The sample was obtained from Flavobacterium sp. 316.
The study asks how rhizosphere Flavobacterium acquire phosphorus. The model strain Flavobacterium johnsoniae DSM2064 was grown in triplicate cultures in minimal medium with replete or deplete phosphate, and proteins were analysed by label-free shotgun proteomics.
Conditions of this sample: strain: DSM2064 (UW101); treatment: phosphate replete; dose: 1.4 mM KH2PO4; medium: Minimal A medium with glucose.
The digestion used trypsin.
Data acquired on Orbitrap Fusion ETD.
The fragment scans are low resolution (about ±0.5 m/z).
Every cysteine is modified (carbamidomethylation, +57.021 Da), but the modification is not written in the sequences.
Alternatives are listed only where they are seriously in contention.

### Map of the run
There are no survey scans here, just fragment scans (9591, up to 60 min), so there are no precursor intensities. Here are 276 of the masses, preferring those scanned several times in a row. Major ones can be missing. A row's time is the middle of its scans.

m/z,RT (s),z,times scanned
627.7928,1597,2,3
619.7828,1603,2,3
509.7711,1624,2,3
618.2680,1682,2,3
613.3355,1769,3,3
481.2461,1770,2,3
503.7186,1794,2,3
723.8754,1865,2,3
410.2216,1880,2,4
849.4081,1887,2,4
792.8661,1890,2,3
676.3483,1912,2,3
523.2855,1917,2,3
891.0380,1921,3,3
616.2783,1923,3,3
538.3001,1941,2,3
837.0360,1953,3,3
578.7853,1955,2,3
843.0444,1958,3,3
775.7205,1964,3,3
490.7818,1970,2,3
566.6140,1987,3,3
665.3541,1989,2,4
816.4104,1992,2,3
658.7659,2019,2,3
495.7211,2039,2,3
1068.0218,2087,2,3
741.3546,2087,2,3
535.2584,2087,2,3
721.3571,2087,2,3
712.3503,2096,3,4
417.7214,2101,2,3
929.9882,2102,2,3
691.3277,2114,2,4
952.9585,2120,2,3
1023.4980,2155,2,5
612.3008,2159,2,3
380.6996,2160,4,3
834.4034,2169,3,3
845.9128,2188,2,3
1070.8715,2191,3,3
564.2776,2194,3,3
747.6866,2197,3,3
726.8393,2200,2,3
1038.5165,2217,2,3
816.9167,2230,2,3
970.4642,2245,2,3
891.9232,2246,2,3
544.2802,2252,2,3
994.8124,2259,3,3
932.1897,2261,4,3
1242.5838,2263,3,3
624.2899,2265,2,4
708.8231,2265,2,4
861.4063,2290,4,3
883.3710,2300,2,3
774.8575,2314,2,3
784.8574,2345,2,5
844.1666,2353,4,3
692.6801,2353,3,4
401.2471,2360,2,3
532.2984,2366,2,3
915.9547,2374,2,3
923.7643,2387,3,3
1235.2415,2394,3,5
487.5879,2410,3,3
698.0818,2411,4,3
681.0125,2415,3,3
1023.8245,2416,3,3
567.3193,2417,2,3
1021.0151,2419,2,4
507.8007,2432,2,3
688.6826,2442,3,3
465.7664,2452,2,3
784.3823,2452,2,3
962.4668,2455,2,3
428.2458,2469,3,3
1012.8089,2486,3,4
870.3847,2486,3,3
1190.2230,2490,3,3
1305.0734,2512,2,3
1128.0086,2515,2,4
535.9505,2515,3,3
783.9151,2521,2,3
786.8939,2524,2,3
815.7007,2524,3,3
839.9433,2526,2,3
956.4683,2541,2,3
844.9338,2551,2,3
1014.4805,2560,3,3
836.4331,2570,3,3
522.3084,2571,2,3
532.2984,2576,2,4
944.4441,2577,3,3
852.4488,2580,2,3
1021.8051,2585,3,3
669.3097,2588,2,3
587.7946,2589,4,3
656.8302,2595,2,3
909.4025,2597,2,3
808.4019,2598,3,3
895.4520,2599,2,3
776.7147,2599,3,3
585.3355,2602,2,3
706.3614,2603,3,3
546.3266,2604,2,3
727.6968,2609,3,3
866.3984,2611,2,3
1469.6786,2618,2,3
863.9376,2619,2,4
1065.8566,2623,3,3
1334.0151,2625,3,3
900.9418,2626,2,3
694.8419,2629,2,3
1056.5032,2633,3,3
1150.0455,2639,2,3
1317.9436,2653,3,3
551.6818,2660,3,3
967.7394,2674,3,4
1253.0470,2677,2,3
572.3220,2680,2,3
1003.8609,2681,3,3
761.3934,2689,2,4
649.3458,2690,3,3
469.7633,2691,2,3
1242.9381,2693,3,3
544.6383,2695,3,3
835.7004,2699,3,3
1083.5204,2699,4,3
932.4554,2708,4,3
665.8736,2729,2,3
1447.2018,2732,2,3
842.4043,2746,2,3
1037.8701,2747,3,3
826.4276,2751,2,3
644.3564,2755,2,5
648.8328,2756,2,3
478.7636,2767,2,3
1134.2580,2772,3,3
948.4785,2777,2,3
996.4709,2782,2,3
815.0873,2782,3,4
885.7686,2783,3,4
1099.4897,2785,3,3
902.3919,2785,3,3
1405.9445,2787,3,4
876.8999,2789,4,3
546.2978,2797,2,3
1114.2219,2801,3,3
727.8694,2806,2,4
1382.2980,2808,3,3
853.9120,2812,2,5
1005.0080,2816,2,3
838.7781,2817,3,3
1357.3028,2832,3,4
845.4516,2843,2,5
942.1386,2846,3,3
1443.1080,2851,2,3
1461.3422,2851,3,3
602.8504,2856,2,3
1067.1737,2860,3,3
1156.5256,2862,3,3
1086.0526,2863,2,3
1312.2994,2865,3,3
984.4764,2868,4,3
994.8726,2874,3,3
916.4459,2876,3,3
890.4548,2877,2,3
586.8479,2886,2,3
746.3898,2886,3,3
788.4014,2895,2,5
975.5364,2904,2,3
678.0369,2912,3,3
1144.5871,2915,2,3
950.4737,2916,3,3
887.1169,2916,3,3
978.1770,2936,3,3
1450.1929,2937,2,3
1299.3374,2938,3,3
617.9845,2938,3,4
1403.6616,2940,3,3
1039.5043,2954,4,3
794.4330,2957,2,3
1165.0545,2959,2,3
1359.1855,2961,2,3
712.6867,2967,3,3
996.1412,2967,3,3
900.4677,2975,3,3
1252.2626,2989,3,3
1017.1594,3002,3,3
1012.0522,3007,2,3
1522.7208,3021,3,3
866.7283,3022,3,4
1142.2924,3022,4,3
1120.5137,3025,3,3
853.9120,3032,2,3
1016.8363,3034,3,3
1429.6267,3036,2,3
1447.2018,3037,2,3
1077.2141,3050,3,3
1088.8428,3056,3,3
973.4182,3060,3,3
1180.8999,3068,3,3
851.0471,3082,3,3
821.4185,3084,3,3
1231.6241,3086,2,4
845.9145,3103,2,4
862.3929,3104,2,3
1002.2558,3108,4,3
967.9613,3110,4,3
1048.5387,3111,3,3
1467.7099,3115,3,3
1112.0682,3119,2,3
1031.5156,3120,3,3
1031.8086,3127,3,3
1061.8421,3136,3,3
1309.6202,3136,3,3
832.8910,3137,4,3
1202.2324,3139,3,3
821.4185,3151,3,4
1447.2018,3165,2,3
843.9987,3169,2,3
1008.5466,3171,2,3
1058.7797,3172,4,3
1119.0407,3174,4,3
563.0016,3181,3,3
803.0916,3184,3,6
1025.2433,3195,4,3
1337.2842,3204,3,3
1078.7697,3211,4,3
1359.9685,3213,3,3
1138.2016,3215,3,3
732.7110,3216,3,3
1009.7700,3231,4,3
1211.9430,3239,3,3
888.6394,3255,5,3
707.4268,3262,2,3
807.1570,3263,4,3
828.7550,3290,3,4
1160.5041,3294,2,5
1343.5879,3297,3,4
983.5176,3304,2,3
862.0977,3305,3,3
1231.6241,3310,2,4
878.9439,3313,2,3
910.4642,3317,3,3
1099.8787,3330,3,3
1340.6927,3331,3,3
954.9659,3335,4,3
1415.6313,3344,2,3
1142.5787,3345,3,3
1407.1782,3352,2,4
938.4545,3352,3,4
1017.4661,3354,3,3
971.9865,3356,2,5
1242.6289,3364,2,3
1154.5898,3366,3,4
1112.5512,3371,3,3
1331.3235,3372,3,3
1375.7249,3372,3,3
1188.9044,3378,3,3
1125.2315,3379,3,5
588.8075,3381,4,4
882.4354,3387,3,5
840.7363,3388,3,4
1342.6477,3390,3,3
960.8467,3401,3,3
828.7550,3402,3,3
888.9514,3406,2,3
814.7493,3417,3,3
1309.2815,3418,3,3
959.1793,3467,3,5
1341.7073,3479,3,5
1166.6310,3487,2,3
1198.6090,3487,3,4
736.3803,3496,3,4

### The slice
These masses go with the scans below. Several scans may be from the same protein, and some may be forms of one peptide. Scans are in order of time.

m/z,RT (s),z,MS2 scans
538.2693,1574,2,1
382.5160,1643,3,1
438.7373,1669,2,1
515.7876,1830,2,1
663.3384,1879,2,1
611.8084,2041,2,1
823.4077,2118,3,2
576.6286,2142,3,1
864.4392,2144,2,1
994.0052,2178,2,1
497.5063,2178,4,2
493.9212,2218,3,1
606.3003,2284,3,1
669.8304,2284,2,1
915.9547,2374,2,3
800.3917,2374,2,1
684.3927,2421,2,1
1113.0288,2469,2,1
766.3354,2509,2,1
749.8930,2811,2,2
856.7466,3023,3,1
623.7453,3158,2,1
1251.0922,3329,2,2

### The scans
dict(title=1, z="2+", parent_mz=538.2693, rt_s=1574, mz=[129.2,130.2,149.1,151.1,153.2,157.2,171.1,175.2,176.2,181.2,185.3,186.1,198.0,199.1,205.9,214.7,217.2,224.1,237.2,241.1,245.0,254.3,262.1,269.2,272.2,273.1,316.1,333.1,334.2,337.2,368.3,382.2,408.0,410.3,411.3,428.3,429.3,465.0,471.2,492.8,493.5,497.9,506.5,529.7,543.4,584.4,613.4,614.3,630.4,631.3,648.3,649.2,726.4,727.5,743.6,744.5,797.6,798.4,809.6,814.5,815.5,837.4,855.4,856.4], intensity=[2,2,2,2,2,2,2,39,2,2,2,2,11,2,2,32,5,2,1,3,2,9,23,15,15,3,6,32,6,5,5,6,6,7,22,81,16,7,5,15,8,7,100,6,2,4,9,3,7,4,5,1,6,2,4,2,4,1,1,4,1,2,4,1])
Peak assignments:
175.2 y1 +R
428.3 y3 +PR
543.4 y4 +D
272.2 y4^2+
743.6 y6 +LS
333.1 b3 +MNS
648.3 b6 +LSD
410.3 y3-H2O
411.3 y3-NH3
613.4 y5-NH3
726.4 y6-NH3
316.1 b3-NH3
429.3 y3 M+1
614.3 y5-NH3 M+1
649.2 b6 M+1
727.5 y6-NH3 M+1
744.5 y6 M+1
Hits:
#1 MNSLSDPRR	likely, 70%

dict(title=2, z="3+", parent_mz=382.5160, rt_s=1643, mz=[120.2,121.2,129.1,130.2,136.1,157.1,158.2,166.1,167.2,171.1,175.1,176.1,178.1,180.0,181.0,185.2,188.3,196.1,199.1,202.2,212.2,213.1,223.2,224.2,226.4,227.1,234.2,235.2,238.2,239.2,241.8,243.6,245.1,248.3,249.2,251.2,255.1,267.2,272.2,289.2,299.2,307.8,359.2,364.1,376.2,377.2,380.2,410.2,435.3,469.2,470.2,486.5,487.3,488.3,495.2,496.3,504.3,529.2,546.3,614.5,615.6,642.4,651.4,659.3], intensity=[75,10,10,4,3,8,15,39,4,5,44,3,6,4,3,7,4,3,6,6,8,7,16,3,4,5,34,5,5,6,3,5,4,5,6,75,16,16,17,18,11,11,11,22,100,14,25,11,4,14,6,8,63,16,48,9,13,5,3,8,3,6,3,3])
Peak assignments:
175.1 y1 +R
289.2 y2 +N
376.2 y3 +S
504.3 y4 +Q
651.4 y5 +F
251.2 b2 +IH
380.2 b3 +E
495.2 b4 +D
248.3 b4^2+
642.4 b5 +F
272.2 y2-NH3
359.2 y3-NH3
223.2 a2
120.2 immonium F
377.2 y3 M+1
496.3 b4 M+1
Hits:
#1 IHEDFQSNR	near certain, 99%

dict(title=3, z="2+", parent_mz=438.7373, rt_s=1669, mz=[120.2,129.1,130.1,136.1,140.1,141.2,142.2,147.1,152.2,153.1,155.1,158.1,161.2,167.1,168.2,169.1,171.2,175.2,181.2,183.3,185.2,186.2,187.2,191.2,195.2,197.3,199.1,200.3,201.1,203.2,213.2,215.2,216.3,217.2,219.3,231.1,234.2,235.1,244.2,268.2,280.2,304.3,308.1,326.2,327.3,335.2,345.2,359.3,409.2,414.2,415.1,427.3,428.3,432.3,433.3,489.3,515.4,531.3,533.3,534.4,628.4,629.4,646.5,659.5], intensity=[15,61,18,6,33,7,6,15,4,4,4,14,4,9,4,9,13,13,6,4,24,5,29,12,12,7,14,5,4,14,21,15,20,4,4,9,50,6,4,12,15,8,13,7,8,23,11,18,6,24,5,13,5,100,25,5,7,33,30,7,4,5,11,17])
Peak assignments:
147.1 y1 +K
234.2 y2 +S
335.2 y3 +T
432.3 y4 +P
533.3 y5 +T
646.5 y6 +L
231.1 b2 +ET
129.1 y1-H2O
628.4 y6-H2O
629.4 y6-NH3
213.2 b2-H2O
326.2 b3-H2O
427.3 b4-H2O
203.2 a2
428.3 b4-H2O M+1
433.3 y4 M+1
534.4 y5 M+1
Hits:
#1 ETLTPTSK	near certain, 99%

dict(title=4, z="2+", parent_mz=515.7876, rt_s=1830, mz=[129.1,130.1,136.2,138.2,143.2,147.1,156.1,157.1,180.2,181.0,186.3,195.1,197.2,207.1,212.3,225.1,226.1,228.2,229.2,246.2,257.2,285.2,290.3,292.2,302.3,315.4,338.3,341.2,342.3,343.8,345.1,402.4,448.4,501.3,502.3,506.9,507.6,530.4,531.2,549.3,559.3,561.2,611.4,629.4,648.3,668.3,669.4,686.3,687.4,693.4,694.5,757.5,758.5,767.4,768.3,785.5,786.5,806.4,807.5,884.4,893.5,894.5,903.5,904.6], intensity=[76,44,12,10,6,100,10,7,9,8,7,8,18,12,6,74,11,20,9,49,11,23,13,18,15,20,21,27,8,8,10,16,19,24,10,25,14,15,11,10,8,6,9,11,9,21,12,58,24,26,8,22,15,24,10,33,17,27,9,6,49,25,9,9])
Peak assignments:
147.1 y1 +K
246.2 y2 +V
345.1 y3 +V
402.4 y4 +G
530.4 y5 +Q
693.4 y6 +Y
806.4 y7 +I
893.5 y8 +S
225.1 b2 +HS
338.3 b3 +I
501.3 b4 +Y
629.4 b5 +Q
686.3 b6 +G
785.5 b7 +V
884.4 b8 +V
129.1 y1-H2O
228.2 y2-H2O
207.1 b2-H2O
611.4 b5-H2O
668.3 b6-H2O
767.4 b7-H2O
197.2 a2
757.5 a7
506.9 parent-H2O^2+
136.2 immonium Y
502.3 b4 M+1
687.4 b6 M+1
694.5 y6 M+1
768.3 b7-H2O M+1
786.5 b7 M+1
807.5 y7 M+1
894.5 y8 M+1
Hits:
#1 HSIYQGVVK	near certain, 99%

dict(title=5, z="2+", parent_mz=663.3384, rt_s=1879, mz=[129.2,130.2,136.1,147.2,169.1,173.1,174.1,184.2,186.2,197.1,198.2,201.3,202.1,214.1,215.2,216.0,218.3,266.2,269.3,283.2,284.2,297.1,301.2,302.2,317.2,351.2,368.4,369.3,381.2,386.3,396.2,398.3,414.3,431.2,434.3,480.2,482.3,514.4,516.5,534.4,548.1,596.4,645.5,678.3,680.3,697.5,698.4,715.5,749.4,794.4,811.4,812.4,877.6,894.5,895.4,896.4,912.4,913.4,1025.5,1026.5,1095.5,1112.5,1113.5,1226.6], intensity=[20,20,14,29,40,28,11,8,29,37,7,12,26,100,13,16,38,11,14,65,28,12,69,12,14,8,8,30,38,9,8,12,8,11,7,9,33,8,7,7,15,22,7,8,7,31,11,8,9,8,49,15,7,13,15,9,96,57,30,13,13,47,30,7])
Peak assignments:
147.2 y1 +K
218.3 y2 +A
381.2 y3 +Y
482.3 y4 +T
596.4 y5 +N
697.5 y6 +T
811.4 y7 +N
912.4 y8 +T
1025.5 y9 +L
1112.5 y10 +S
1226.6 y11 +N
214.1 b2 +VN
301.2 b3 +S
414.3 b4 +L
129.2 y1-H2O
130.2 y1-NH3
680.3 y6-NH3
794.4 y7-NH3
894.5 y8-H2O
895.4 y8-NH3
1095.5 y10-NH3
197.1 b2-NH3
283.2 b3-H2O
396.2 b4-H2O
186.2 a2
386.3 a4
136.1 immonium Y
698.4 y6 M+1
812.4 y7 M+1
896.4 y8-NH3 M+1
913.4 y8 M+1
1026.5 y9 M+1
1113.5 y10 M+1
Hits:
#1 VNSLTNTNTYAK	near certain, 99%

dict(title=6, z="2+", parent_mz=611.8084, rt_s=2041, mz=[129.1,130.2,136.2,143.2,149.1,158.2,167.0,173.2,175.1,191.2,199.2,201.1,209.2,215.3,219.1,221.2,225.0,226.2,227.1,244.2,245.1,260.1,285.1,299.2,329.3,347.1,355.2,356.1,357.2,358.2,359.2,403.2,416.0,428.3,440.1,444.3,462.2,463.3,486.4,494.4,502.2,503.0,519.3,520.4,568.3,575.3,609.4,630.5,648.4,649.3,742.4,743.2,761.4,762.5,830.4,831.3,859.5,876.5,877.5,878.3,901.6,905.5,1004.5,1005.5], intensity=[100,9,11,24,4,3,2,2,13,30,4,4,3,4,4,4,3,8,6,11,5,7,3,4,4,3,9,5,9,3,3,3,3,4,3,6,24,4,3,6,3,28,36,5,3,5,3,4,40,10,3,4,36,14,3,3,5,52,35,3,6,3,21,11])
Peak assignments:
175.1 y1 +R
519.3 y5
260.1 y5^2+
648.4 y6 +E
761.4 y7 +I
876.5 y8 +D
1004.5 y9 +K
503.0 y9^2+
568.3 y10^2+ +M
219.1 b2 +SM
575.3 b5 +KDI
158.2 y1-NH3
244.2 y2-H2O
357.2 y3-H2O
201.1 b2-H2O
329.3 b3-H2O
830.4 b8-H2O
191.2 a2
462.2 b4 or y4
520.4 y5 M+1
649.3 y6 M+1
762.5 y7 M+1
877.5 y8 M+1
1005.5 y9 M+1
Hits:
#1 SMKDIEGSLSR	near certain, 99%

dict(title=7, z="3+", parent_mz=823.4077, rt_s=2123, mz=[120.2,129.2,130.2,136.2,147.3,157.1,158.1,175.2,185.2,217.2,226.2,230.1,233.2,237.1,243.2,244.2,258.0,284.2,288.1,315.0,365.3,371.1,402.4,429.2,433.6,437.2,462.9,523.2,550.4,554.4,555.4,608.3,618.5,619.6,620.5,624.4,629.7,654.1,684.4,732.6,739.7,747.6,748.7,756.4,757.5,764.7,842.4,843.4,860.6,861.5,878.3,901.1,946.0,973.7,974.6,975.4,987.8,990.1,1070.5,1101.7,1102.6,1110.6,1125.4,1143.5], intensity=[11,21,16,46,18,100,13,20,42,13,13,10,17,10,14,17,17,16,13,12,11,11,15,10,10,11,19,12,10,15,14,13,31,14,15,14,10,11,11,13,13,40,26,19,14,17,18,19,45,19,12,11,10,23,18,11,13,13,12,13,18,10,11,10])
Peak assignments:
147.3 y1 +K
402.4 y3 +RV
618.5 y5 +SE
747.6 y6 +E
860.6 y7 +L
973.7 y8 +L
1101.7 y9 +Q
185.2 b2 +AI
550.4 b5 +SDY
684.4 b12^2+
129.2 y1-H2O
554.4 b10-H2O^2+
244.2 a3
136.2 immonium Y
619.6 y5 M+1
974.6 y8 M+1
Hits:
#1 AISDYM[Oxidation]KDNAQNQLLESERVK	near certain, 99%

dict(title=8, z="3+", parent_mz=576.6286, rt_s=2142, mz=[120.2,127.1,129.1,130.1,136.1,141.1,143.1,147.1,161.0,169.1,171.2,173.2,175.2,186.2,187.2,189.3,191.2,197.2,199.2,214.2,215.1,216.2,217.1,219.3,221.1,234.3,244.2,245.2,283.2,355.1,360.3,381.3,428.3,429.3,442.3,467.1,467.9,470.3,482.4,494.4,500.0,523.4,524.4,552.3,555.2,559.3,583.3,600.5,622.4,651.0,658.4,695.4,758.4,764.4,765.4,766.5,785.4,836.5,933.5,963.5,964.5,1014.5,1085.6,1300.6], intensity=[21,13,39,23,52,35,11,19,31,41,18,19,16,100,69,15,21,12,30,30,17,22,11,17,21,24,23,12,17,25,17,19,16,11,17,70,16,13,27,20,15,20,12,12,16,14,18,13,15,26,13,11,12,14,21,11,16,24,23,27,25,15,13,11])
Peak assignments:
147.1 y1 +K
360.3 y3 +GR
523.4 y4 +Y
622.4 y5 +V
785.4 y6 +Y
1014.5 y8 +ND
1085.6 y9 +A
600.5 y10^2+ +N
1300.6 y11 +T
651.0 y11^2+
758.4 y13^2+ +TI
214.2 b2 +NV
428.3 b4 +TI
129.1 y1-H2O
186.2 a2
136.1 immonium Y
Hits:
#1 NVTITNANDYVYGRK	near certain, 99%

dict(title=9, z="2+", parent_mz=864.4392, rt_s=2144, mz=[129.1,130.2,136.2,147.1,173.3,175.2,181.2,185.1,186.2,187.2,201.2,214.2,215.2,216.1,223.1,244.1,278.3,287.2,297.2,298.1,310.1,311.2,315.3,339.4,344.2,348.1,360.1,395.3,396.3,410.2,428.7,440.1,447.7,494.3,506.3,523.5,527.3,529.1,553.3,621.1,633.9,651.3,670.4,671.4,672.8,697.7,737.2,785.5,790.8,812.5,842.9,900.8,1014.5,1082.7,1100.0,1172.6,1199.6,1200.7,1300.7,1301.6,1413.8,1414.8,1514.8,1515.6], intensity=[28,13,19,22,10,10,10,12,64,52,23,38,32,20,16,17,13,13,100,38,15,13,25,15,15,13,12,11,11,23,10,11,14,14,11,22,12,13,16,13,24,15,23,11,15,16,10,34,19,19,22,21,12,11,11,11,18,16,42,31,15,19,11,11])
Same neutral mass as scan 8, at another charge and at about the same time. Recurring here: that scan's b2, y1, y4, y6, y8 and y11.
Peak assignments:
147.1 y1 +K
523.5 y4 +YGR
785.5 y6 +YV
1014.5 y8 +ND
1199.6 y10 +NA
1300.7 y11 +T
1413.8 y12 +I
1514.8 y13 +T
214.2 b2 +NV
315.3 b3 +T
129.1 y1-H2O
506.3 y4-NH3
297.2 b3-H2O
410.2 b4-H2O
186.2 a2
287.2 a3
136.2 immonium Y
1200.7 y10 M+1
1301.6 y11 M+1
1515.6 y13 M+1
Hits:
#1 NVTITNANDYVYGRK	near certain, 99%

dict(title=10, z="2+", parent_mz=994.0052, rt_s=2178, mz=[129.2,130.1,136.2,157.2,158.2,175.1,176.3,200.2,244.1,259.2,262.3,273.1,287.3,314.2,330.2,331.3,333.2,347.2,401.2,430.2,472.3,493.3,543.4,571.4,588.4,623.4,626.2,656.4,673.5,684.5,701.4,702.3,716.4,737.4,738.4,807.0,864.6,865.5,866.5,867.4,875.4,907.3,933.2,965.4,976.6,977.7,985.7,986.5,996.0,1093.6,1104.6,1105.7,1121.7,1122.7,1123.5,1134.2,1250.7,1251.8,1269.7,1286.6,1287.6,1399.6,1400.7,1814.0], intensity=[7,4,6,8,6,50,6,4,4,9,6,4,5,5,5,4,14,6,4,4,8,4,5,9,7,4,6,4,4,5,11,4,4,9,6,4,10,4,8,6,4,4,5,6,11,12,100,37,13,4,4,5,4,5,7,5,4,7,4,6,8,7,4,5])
Peak assignments: none
Hits: none found

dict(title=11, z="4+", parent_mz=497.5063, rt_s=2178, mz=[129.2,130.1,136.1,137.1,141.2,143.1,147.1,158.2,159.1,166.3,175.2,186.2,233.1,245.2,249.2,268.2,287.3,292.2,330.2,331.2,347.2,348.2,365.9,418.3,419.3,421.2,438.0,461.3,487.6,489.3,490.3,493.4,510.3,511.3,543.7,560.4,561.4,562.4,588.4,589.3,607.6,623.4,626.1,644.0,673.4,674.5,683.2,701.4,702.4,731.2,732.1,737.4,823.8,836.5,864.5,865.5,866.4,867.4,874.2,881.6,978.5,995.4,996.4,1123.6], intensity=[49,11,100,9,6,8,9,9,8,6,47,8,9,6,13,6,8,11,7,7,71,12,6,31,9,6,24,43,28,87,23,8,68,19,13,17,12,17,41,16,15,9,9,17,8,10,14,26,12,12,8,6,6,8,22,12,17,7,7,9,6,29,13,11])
Peak assignments: none
Hits: unassigned

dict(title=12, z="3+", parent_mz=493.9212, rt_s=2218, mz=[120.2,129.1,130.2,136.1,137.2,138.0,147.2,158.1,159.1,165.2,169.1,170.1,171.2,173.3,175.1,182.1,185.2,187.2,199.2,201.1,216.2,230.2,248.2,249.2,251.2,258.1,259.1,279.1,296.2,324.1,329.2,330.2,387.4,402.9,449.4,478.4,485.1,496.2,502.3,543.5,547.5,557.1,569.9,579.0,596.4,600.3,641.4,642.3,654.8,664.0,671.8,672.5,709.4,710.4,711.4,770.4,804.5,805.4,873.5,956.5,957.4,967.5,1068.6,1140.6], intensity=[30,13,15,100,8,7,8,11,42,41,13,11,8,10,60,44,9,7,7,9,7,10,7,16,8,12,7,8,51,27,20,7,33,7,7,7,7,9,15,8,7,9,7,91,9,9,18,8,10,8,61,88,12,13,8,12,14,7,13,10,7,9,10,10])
Peak assignments:
175.1 y1 +R
387.4 y3 +VL
502.3 y4 +D
329.2 y7^3+ +YYR
543.5 y8^2+ +T
579.0 y9^2+ +A
671.8 y10^2+ +W
324.1 b2 +HW
496.2 b4 +AT
547.5 b8^2+
158.1 y1-NH3
967.5 y7-NH3
1068.6 y8-NH3
569.9 y9-H2O^2+
478.4 b4-H2O
296.2 a2
641.4 b5-H2O or y5-NH3
804.5 y6-NH3 or b6-H2O
136.1 immonium Y
159.1 immonium W
Hits:
#1 HWATYYRDVLR	near certain, 99%

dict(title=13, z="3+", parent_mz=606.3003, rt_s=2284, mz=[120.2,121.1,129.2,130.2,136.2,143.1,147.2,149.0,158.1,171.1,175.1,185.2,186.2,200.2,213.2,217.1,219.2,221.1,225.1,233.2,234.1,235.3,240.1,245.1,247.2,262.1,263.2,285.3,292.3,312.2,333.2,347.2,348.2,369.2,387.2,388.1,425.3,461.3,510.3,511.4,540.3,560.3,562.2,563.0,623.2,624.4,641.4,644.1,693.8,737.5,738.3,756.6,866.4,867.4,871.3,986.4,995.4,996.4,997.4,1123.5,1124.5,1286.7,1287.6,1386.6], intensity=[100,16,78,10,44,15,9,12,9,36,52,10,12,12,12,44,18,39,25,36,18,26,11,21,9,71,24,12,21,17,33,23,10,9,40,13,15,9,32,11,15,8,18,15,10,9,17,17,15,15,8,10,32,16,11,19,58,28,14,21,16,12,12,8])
Peak assignments:
175.1 y1 +R
347.2 y3 +GD
510.3 y4 +Y
623.2 y5 +L
312.2 y5^2+
737.5 y6 +N
866.4 y7 +E
995.4 y8 +E
1123.5 y9 +K
562.2 y9^2+
1286.7 y10 +Y
644.1 y10^2+
693.8 y11^2+ +V
262.1 b2 +FN
333.2 b3 +A
158.1 y1-NH3
245.1 b2-NH3
369.2 y6^2+ or y9-H2O^3+
120.2 immonium F
136.2 immonium Y
511.4 y4 M+1
738.3 y6 M+1
867.4 y7 M+1
996.4 y8 M+1
1124.5 y9 M+1
1287.6 y10 M+1
Hits:
#1 FNAVVYKEENLYGDR	near certain, 99%

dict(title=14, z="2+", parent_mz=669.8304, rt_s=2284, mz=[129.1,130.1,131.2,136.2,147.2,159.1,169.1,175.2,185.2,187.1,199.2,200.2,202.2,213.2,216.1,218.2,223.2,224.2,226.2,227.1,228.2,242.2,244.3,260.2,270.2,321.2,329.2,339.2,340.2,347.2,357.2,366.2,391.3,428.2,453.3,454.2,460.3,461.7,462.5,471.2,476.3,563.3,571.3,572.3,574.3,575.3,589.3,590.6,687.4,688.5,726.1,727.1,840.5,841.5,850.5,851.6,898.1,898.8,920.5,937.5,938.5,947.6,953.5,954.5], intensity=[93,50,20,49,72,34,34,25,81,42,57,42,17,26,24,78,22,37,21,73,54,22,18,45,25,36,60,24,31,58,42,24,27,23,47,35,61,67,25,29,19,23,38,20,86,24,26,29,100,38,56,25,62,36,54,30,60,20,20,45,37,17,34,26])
Peak assignments:
147.2 y1 +K
218.2 y2 +A
347.2 y3 +E
460.3 y4 +I
574.3 y5 +N
687.4 y6 +L
850.5 y7 +Y
937.5 y8 +S
187.1 b2 +EG
129.1 y1-H2O
920.5 y8-NH3
169.1 b2-H2O
270.2 b3-H2O
471.2 b5-H2O
159.1 a2
260.2 a3
136.2 immonium Y
575.3 y5 M+1
688.5 y6 M+1
851.6 y7 M+1
Hits:
#1 EGTNSYLNIEAK	near certain, 99%

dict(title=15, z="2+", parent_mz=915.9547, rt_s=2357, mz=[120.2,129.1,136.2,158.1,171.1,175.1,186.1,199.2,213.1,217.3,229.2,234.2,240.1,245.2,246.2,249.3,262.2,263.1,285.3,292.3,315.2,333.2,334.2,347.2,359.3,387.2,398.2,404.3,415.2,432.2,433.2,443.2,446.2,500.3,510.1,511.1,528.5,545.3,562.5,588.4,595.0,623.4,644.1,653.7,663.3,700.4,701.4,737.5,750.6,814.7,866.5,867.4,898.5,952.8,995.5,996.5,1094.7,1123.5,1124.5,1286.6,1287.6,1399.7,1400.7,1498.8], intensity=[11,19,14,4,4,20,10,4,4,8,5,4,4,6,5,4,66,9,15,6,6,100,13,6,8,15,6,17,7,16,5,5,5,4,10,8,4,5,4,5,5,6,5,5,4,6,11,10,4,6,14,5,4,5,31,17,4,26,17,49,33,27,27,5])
Peak assignments: none
Hits: no reliable match

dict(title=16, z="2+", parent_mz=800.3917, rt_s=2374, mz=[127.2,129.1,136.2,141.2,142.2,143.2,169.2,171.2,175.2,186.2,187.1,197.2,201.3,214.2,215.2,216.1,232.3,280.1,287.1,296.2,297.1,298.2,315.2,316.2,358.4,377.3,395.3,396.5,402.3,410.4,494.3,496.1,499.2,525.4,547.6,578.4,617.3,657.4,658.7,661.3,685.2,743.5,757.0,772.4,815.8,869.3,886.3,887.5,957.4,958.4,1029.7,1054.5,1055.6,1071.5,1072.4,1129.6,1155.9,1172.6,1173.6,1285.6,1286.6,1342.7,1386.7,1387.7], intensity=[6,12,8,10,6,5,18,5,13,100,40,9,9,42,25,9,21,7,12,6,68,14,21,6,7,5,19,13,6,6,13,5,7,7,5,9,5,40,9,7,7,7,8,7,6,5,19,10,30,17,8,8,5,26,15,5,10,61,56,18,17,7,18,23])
Relative to scan 9, this peptide measures about 128.10 Da lighter. Shared peaks include scan 9's b2 and b3. Shifted by that mass: that scan's y4 to 395.3 (y3 here), y6 to 657.4 (y5 here), y8 to 886.3 (y7 here), y10 to 1071.5 (y9 here), y11 to 1172.6 (y10 here).
Peak assignments:
175.2 y1 +R
232.3 y2 +G
395.3 y3 +Y
494.3 y4 +V
657.4 y5 +Y
772.4 y6 +D
886.3 y7 +N
957.4 y8 +A
1071.5 y9 +N
1172.6 y10 +T
1285.6 y11 +I
1386.7 y12 +T
743.5 y13^2+ +V
214.2 b2 +NV
315.2 b3 +T
377.3 y3-H2O
869.3 y7-NH3
1054.5 y9-NH3
197.2 b2-NH3
297.1 b3-H2O
410.4 b4-H2O
186.2 a2
287.1 a3
136.2 immonium Y
887.5 y7 M+1
958.4 y8 M+1
1055.6 y9-NH3 M+1
1072.4 y9 M+1
1173.6 y10 M+1
1286.6 y11 M+1
Hits:
#1 NVTITNANDYVYGR	near certain, 99%

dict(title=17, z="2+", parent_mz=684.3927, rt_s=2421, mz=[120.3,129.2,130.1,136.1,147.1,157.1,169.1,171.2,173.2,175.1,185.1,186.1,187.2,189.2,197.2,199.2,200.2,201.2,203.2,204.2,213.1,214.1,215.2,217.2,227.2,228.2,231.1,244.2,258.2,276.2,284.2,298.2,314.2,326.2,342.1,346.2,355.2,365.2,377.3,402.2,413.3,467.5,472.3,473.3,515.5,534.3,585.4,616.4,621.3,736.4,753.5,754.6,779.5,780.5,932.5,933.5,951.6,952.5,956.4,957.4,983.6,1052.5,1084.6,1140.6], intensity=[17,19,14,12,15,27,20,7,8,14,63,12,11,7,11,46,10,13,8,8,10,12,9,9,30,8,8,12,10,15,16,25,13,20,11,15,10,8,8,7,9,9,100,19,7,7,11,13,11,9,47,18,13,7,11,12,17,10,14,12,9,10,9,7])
Peak assignments:
147.1 y1 +K
276.2 y2 +E
472.3 y4 +PV
585.4 y5 +L
753.5 y7 +PA
377.3 y7^2+
983.6 y9 +TE
1084.6 y10 +T
185.1 b2 +LA
284.2 b3 +V
129.2 y1-H2O
258.2 y2-H2O
736.4 y7-NH3
157.1 a2
473.3 y4 M+1
754.6 y7 M+1
Hits:
#1 LAVTTEPALPVEK	near certain, 99%

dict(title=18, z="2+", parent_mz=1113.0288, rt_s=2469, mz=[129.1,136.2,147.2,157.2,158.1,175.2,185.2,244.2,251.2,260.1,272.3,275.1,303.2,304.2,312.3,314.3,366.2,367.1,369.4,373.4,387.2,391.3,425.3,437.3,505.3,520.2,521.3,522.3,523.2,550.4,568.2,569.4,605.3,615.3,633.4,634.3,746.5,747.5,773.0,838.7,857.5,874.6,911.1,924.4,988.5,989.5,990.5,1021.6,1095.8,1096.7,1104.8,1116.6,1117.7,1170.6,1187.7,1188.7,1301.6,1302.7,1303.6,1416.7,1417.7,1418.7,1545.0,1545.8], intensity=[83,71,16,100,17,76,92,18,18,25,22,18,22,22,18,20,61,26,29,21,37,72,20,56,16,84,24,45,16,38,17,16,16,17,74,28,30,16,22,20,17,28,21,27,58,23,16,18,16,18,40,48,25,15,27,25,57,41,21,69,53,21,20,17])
Peak assignments:
175.2 y1 +R
304.2 y2 +E
391.3 y3 +S
520.2 y4 +E
633.4 y5 +L
746.5 y6 +L
874.6 y7 +Q
988.5 y8 +N
1116.6 y9 +Q
1187.7 y10 +A
1301.6 y11 +N
1416.7 y12 +D
773.0 y13^2+ +K
838.7 y14^2+ +M
185.2 b2 +AI
272.3 b3 +S
387.2 b4 +D
550.4 b5 +Y
924.4 b8 +MKD
615.3 y5-H2O
857.5 y7-NH3
1170.6 y10-NH3
911.1 y15-H2O^2+
157.2 a2
244.2 a3
522.3 a5
136.2 immonium Y
521.3 y4 M+1
634.3 y5 M+1
747.5 y6 M+1
989.5 y8 M+1
1117.7 y9 M+1
1188.7 y10 M+1
1302.7 y11 M+1
1417.7 y12 M+1
Hits:
#1 AISDYMKDNAQNQLLESER	near certain, 99%

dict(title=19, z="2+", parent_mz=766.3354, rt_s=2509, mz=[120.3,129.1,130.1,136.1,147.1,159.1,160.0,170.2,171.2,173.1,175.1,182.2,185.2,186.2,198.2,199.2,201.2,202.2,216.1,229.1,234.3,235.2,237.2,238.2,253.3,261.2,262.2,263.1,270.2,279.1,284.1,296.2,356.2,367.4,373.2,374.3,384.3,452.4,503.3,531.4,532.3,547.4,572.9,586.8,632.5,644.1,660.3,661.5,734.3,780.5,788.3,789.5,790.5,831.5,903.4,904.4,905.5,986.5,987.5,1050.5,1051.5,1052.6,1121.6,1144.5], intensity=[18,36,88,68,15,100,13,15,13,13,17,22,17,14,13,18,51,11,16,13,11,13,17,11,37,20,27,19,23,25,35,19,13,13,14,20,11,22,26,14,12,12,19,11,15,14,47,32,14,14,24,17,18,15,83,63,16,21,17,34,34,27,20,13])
Peak assignments:
182.2 y1 +Y
296.2 y2 +N
270.2 b2 +IR
384.3 b3 +N
531.4 b4 +F
660.3 b5 +E
788.3 b6 +Q
903.4 b7 +D
452.4 b7^2+
1050.5 b8 +M[Oxidation]
279.1 y2-NH3
253.3 b2-NH3
356.2 a3
503.3 a4
136.1 immonium Y
159.1 immonium W
Hits:
#1 IRNFEQDM[Oxidation]WNY	near certain, 99%

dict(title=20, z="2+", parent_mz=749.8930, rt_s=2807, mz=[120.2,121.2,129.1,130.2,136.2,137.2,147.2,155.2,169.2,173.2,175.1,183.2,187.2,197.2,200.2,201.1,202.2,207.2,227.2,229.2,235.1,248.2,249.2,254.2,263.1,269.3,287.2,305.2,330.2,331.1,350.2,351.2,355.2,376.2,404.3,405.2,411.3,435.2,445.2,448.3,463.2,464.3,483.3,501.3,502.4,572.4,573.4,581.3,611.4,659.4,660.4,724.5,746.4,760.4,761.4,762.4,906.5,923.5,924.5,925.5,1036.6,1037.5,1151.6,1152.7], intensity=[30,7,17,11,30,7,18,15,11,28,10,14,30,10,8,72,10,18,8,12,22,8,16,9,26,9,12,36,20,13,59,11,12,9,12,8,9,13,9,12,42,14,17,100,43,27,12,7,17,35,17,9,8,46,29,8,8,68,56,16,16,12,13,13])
Peak assignments:
147.2 y1 +K
248.2 y2 +T
305.2 y3 +G
404.3 y4 +V
501.3 y5 +P
572.4 y6 +A
659.4 y7 +S
760.4 y8 +T
923.5 y9 +Y
1036.6 y10 +I
1151.6 y11 +D
201.1 b2 +LS
463.2 b4 +FD
129.1 y1-H2O
483.3 y5-H2O
906.5 y9-NH3
183.2 b2-H2O
330.2 b3-H2O
445.2 b4-H2O
173.2 a2
435.2 a4
120.2 immonium F
136.2 immonium Y
464.3 b4 M+1
502.4 y5 M+1
573.4 y6 M+1
660.4 y7 M+1
761.4 y8 M+1
1037.5 y10 M+1
Hits:
#1 LSFDIYTSAPVGTK	near certain, 99%

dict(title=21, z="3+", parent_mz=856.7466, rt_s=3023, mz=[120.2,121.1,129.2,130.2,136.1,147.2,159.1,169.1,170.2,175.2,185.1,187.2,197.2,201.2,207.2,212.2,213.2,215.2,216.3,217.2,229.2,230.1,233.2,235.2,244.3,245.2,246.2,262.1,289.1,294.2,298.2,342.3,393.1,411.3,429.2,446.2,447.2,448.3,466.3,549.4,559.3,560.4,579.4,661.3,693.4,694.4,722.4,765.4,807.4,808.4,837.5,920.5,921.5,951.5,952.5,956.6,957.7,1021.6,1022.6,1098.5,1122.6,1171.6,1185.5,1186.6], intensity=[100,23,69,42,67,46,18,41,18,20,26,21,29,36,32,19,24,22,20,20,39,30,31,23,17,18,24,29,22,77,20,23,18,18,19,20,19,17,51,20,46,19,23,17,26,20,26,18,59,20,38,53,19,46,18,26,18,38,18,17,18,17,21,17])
Peak assignments:
147.2 y1 +K
294.2 y2 +F
466.3 y4 +GD
579.4 y5 +I
693.4 y6 +N
807.4 y7 +N
920.5 y8 +L
1021.6 y9 +T
1122.6 y10 +T
159.1 b3^2+ +KST
446.2 b4 +E
559.3 b5 +L
722.4 b6 +Y
837.5 b7 +D
951.5 b8 +N
1098.5 b9 +F
1185.5 b10 +S
129.2 y1-H2O
429.2 b4-NH3
765.4 b13-H2O^2+
289.1 a3
120.2 immonium F
136.1 immonium Y
560.4 b5 M+1
808.4 y7 M+1
921.5 y8 M+1
952.5 b8 M+1
1022.6 y9 M+1
1186.6 b10 M+1
Hits:
#1 KSTELYDNFSFNTTLNNIGDFK	near certain, 99%

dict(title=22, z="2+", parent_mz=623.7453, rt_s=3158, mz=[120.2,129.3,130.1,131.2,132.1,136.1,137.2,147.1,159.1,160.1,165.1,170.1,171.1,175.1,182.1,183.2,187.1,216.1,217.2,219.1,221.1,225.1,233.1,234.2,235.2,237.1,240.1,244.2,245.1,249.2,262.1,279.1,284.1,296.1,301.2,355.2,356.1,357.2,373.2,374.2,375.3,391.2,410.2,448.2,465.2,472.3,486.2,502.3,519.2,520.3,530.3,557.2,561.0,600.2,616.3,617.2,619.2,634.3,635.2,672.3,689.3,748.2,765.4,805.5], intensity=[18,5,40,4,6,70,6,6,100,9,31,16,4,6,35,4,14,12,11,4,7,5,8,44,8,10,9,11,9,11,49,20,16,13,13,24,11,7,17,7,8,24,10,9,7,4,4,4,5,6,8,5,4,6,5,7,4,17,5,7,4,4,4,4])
Relative to scan 19, the neutral mass is about 285.18 Da lighter. The peaks in common include scan 19's y1 and y2. Shifted by that mass: that scan's b8 to 765.4 (b6 here).
Peak assignments:
182.1 y1 +Y
296.1 y2 +N
262.1 b2 +NF
391.2 b3 +E
519.2 b4 +Q
634.3 b5 +D
765.4 b6 +M
165.1 y1-NH3
279.1 y2-NH3
465.2 y3-NH3
244.2 b2-H2O
373.2 b3-H2O
502.3 b4-NH3
616.3 b5-H2O
617.2 b5-NH3
748.2 b6-NH3
234.2 a2
120.2 immonium F
136.1 immonium Y
159.1 immonium W
635.2 b5 M+1
Hits:
#1 NFEQDMWNY	near certain, 99%

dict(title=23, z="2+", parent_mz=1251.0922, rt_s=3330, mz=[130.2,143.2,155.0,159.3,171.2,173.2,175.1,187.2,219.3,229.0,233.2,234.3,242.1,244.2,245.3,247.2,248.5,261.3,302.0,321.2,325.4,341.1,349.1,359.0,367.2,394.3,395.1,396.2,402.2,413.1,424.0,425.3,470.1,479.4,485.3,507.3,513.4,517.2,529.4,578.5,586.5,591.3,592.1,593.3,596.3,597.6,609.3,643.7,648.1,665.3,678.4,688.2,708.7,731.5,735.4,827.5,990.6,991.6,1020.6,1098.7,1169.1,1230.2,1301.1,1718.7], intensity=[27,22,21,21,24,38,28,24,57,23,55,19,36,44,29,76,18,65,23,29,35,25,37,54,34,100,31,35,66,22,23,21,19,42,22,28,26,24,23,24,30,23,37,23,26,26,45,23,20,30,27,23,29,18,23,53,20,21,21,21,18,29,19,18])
Peak assignments:
175.1 y1 +R
402.2 y3 +NL
517.2 y4 +D
827.5 y6 +YF
990.6 y7 +Y
1718.7 y15
247.2 b2 +FV
394.3 b3 +F
507.3 b4 +L
229.0 b2-H2O
1020.6 b9-H2O
219.3 a2
479.4 a4
395.1 b3 M+1
Hits:
#1 FVFLFEPGTNSGNTYYFDNLR	very likely, 90%

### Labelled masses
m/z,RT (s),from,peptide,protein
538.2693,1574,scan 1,MNSLSDPRR (uncertain),"Starch-binding associating with outer membrane (A0ABY0LZJ9), if the peptide is right"
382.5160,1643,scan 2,IHEDFQSNR,Por secretion system C-terminal sorting domain-containing protein (A0ABY0M1X5)
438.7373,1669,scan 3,ETLTPTSK,Por secretion system C-terminal sorting domain-containing protein (A0ABY0M1X5)
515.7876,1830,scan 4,HSIYQGVVK,Por secretion system C-terminal sorting domain-containing protein (A0ABY0M1X5)
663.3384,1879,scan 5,VNSLTNTNTYAK,Por secretion system C-terminal sorting domain-containing protein (A0ABY0M1X5)
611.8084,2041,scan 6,SMKDIEGSLSR,Gliding motility protein GldO (A0A1G5KDD9)
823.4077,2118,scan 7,AISDYM[Oxidation]KDNAQNQLLESERVK,Gliding motility protein GldO (A0A1G5KDD9)
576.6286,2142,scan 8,NVTITNANDYVYGRK,Por secretion system C-terminal sorting domain-containing protein (A0ABY0M1X5)
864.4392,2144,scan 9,NVTITNANDYVYGRK,Por secretion system C-terminal sorting domain-containing protein (A0ABY0M1X5)
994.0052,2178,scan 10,unknown,-
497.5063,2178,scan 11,unknown,-
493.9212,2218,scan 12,HWATYYRDVLR,Starch-binding associating with outer membrane (A0ABY0LZJ9)
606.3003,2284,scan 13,FNAVVYKEENLYGDR,Gliding motility protein GldO (A0A1G5KDD9)
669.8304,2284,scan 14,EGTNSYLNIEAK,Por secretion system C-terminal sorting domain-containing protein (A0ABY0M1X5)
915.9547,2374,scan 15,unknown,-
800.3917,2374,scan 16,NVTITNANDYVYGR,Por secretion system C-terminal sorting domain-containing protein (A0ABY0M1X5)
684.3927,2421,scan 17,LAVTTEPALPVEK,Por secretion system C-terminal sorting domain-containing protein (A0ABY0M1X5)
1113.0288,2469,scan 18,AISDYMKDNAQNQLLESER,Gliding motility protein GldO (A0A1G5KDD9)
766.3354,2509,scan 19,IRNFEQDM[Oxidation]WNY,Gliding motility protein GldO (A0A1G5KDD9)
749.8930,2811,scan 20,LSFDIYTSAPVGTK,Por secretion system C-terminal sorting domain-containing protein (A0ABY0M1X5)
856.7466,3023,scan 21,KSTELYDNFSFNTTLNNIGDFK,Por secretion system C-terminal sorting domain-containing protein (A0ABY0M1X5)
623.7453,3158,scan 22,NFEQDMWNY,Gliding motility protein GldO (A0A1G5KDD9)
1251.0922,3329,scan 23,FVFLFEPGTNSGNTYYFDNLR,Por secretion system C-terminal sorting domain-containing protein (A0ABY0M1X5)

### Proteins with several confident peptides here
- Scans 2, 3, 4, 5, 8, 9, 14, 16, 17, 20, 21 and 23: 11 peptides of Por secretion system C-terminal sorting domain-containing protein (SAMN02927916_4106, A0ABY0M1X5, Flavobacterium anhuiense). These scans cover residues 91-102, 366-387, 434-448, 450-463, 773-794, 833-841, 869-889, 960-971 and 978-985 of its 1316 residues.
- Scans 6, 7, 13, 18, 19 and 22: 6 peptides of Gliding motility protein GldO (BB050_00766, A0A1G5KDD9, Flavobacterium anhuiense). These scans cover residues 123-133, 281-316 and 319-329 of its 329 residues.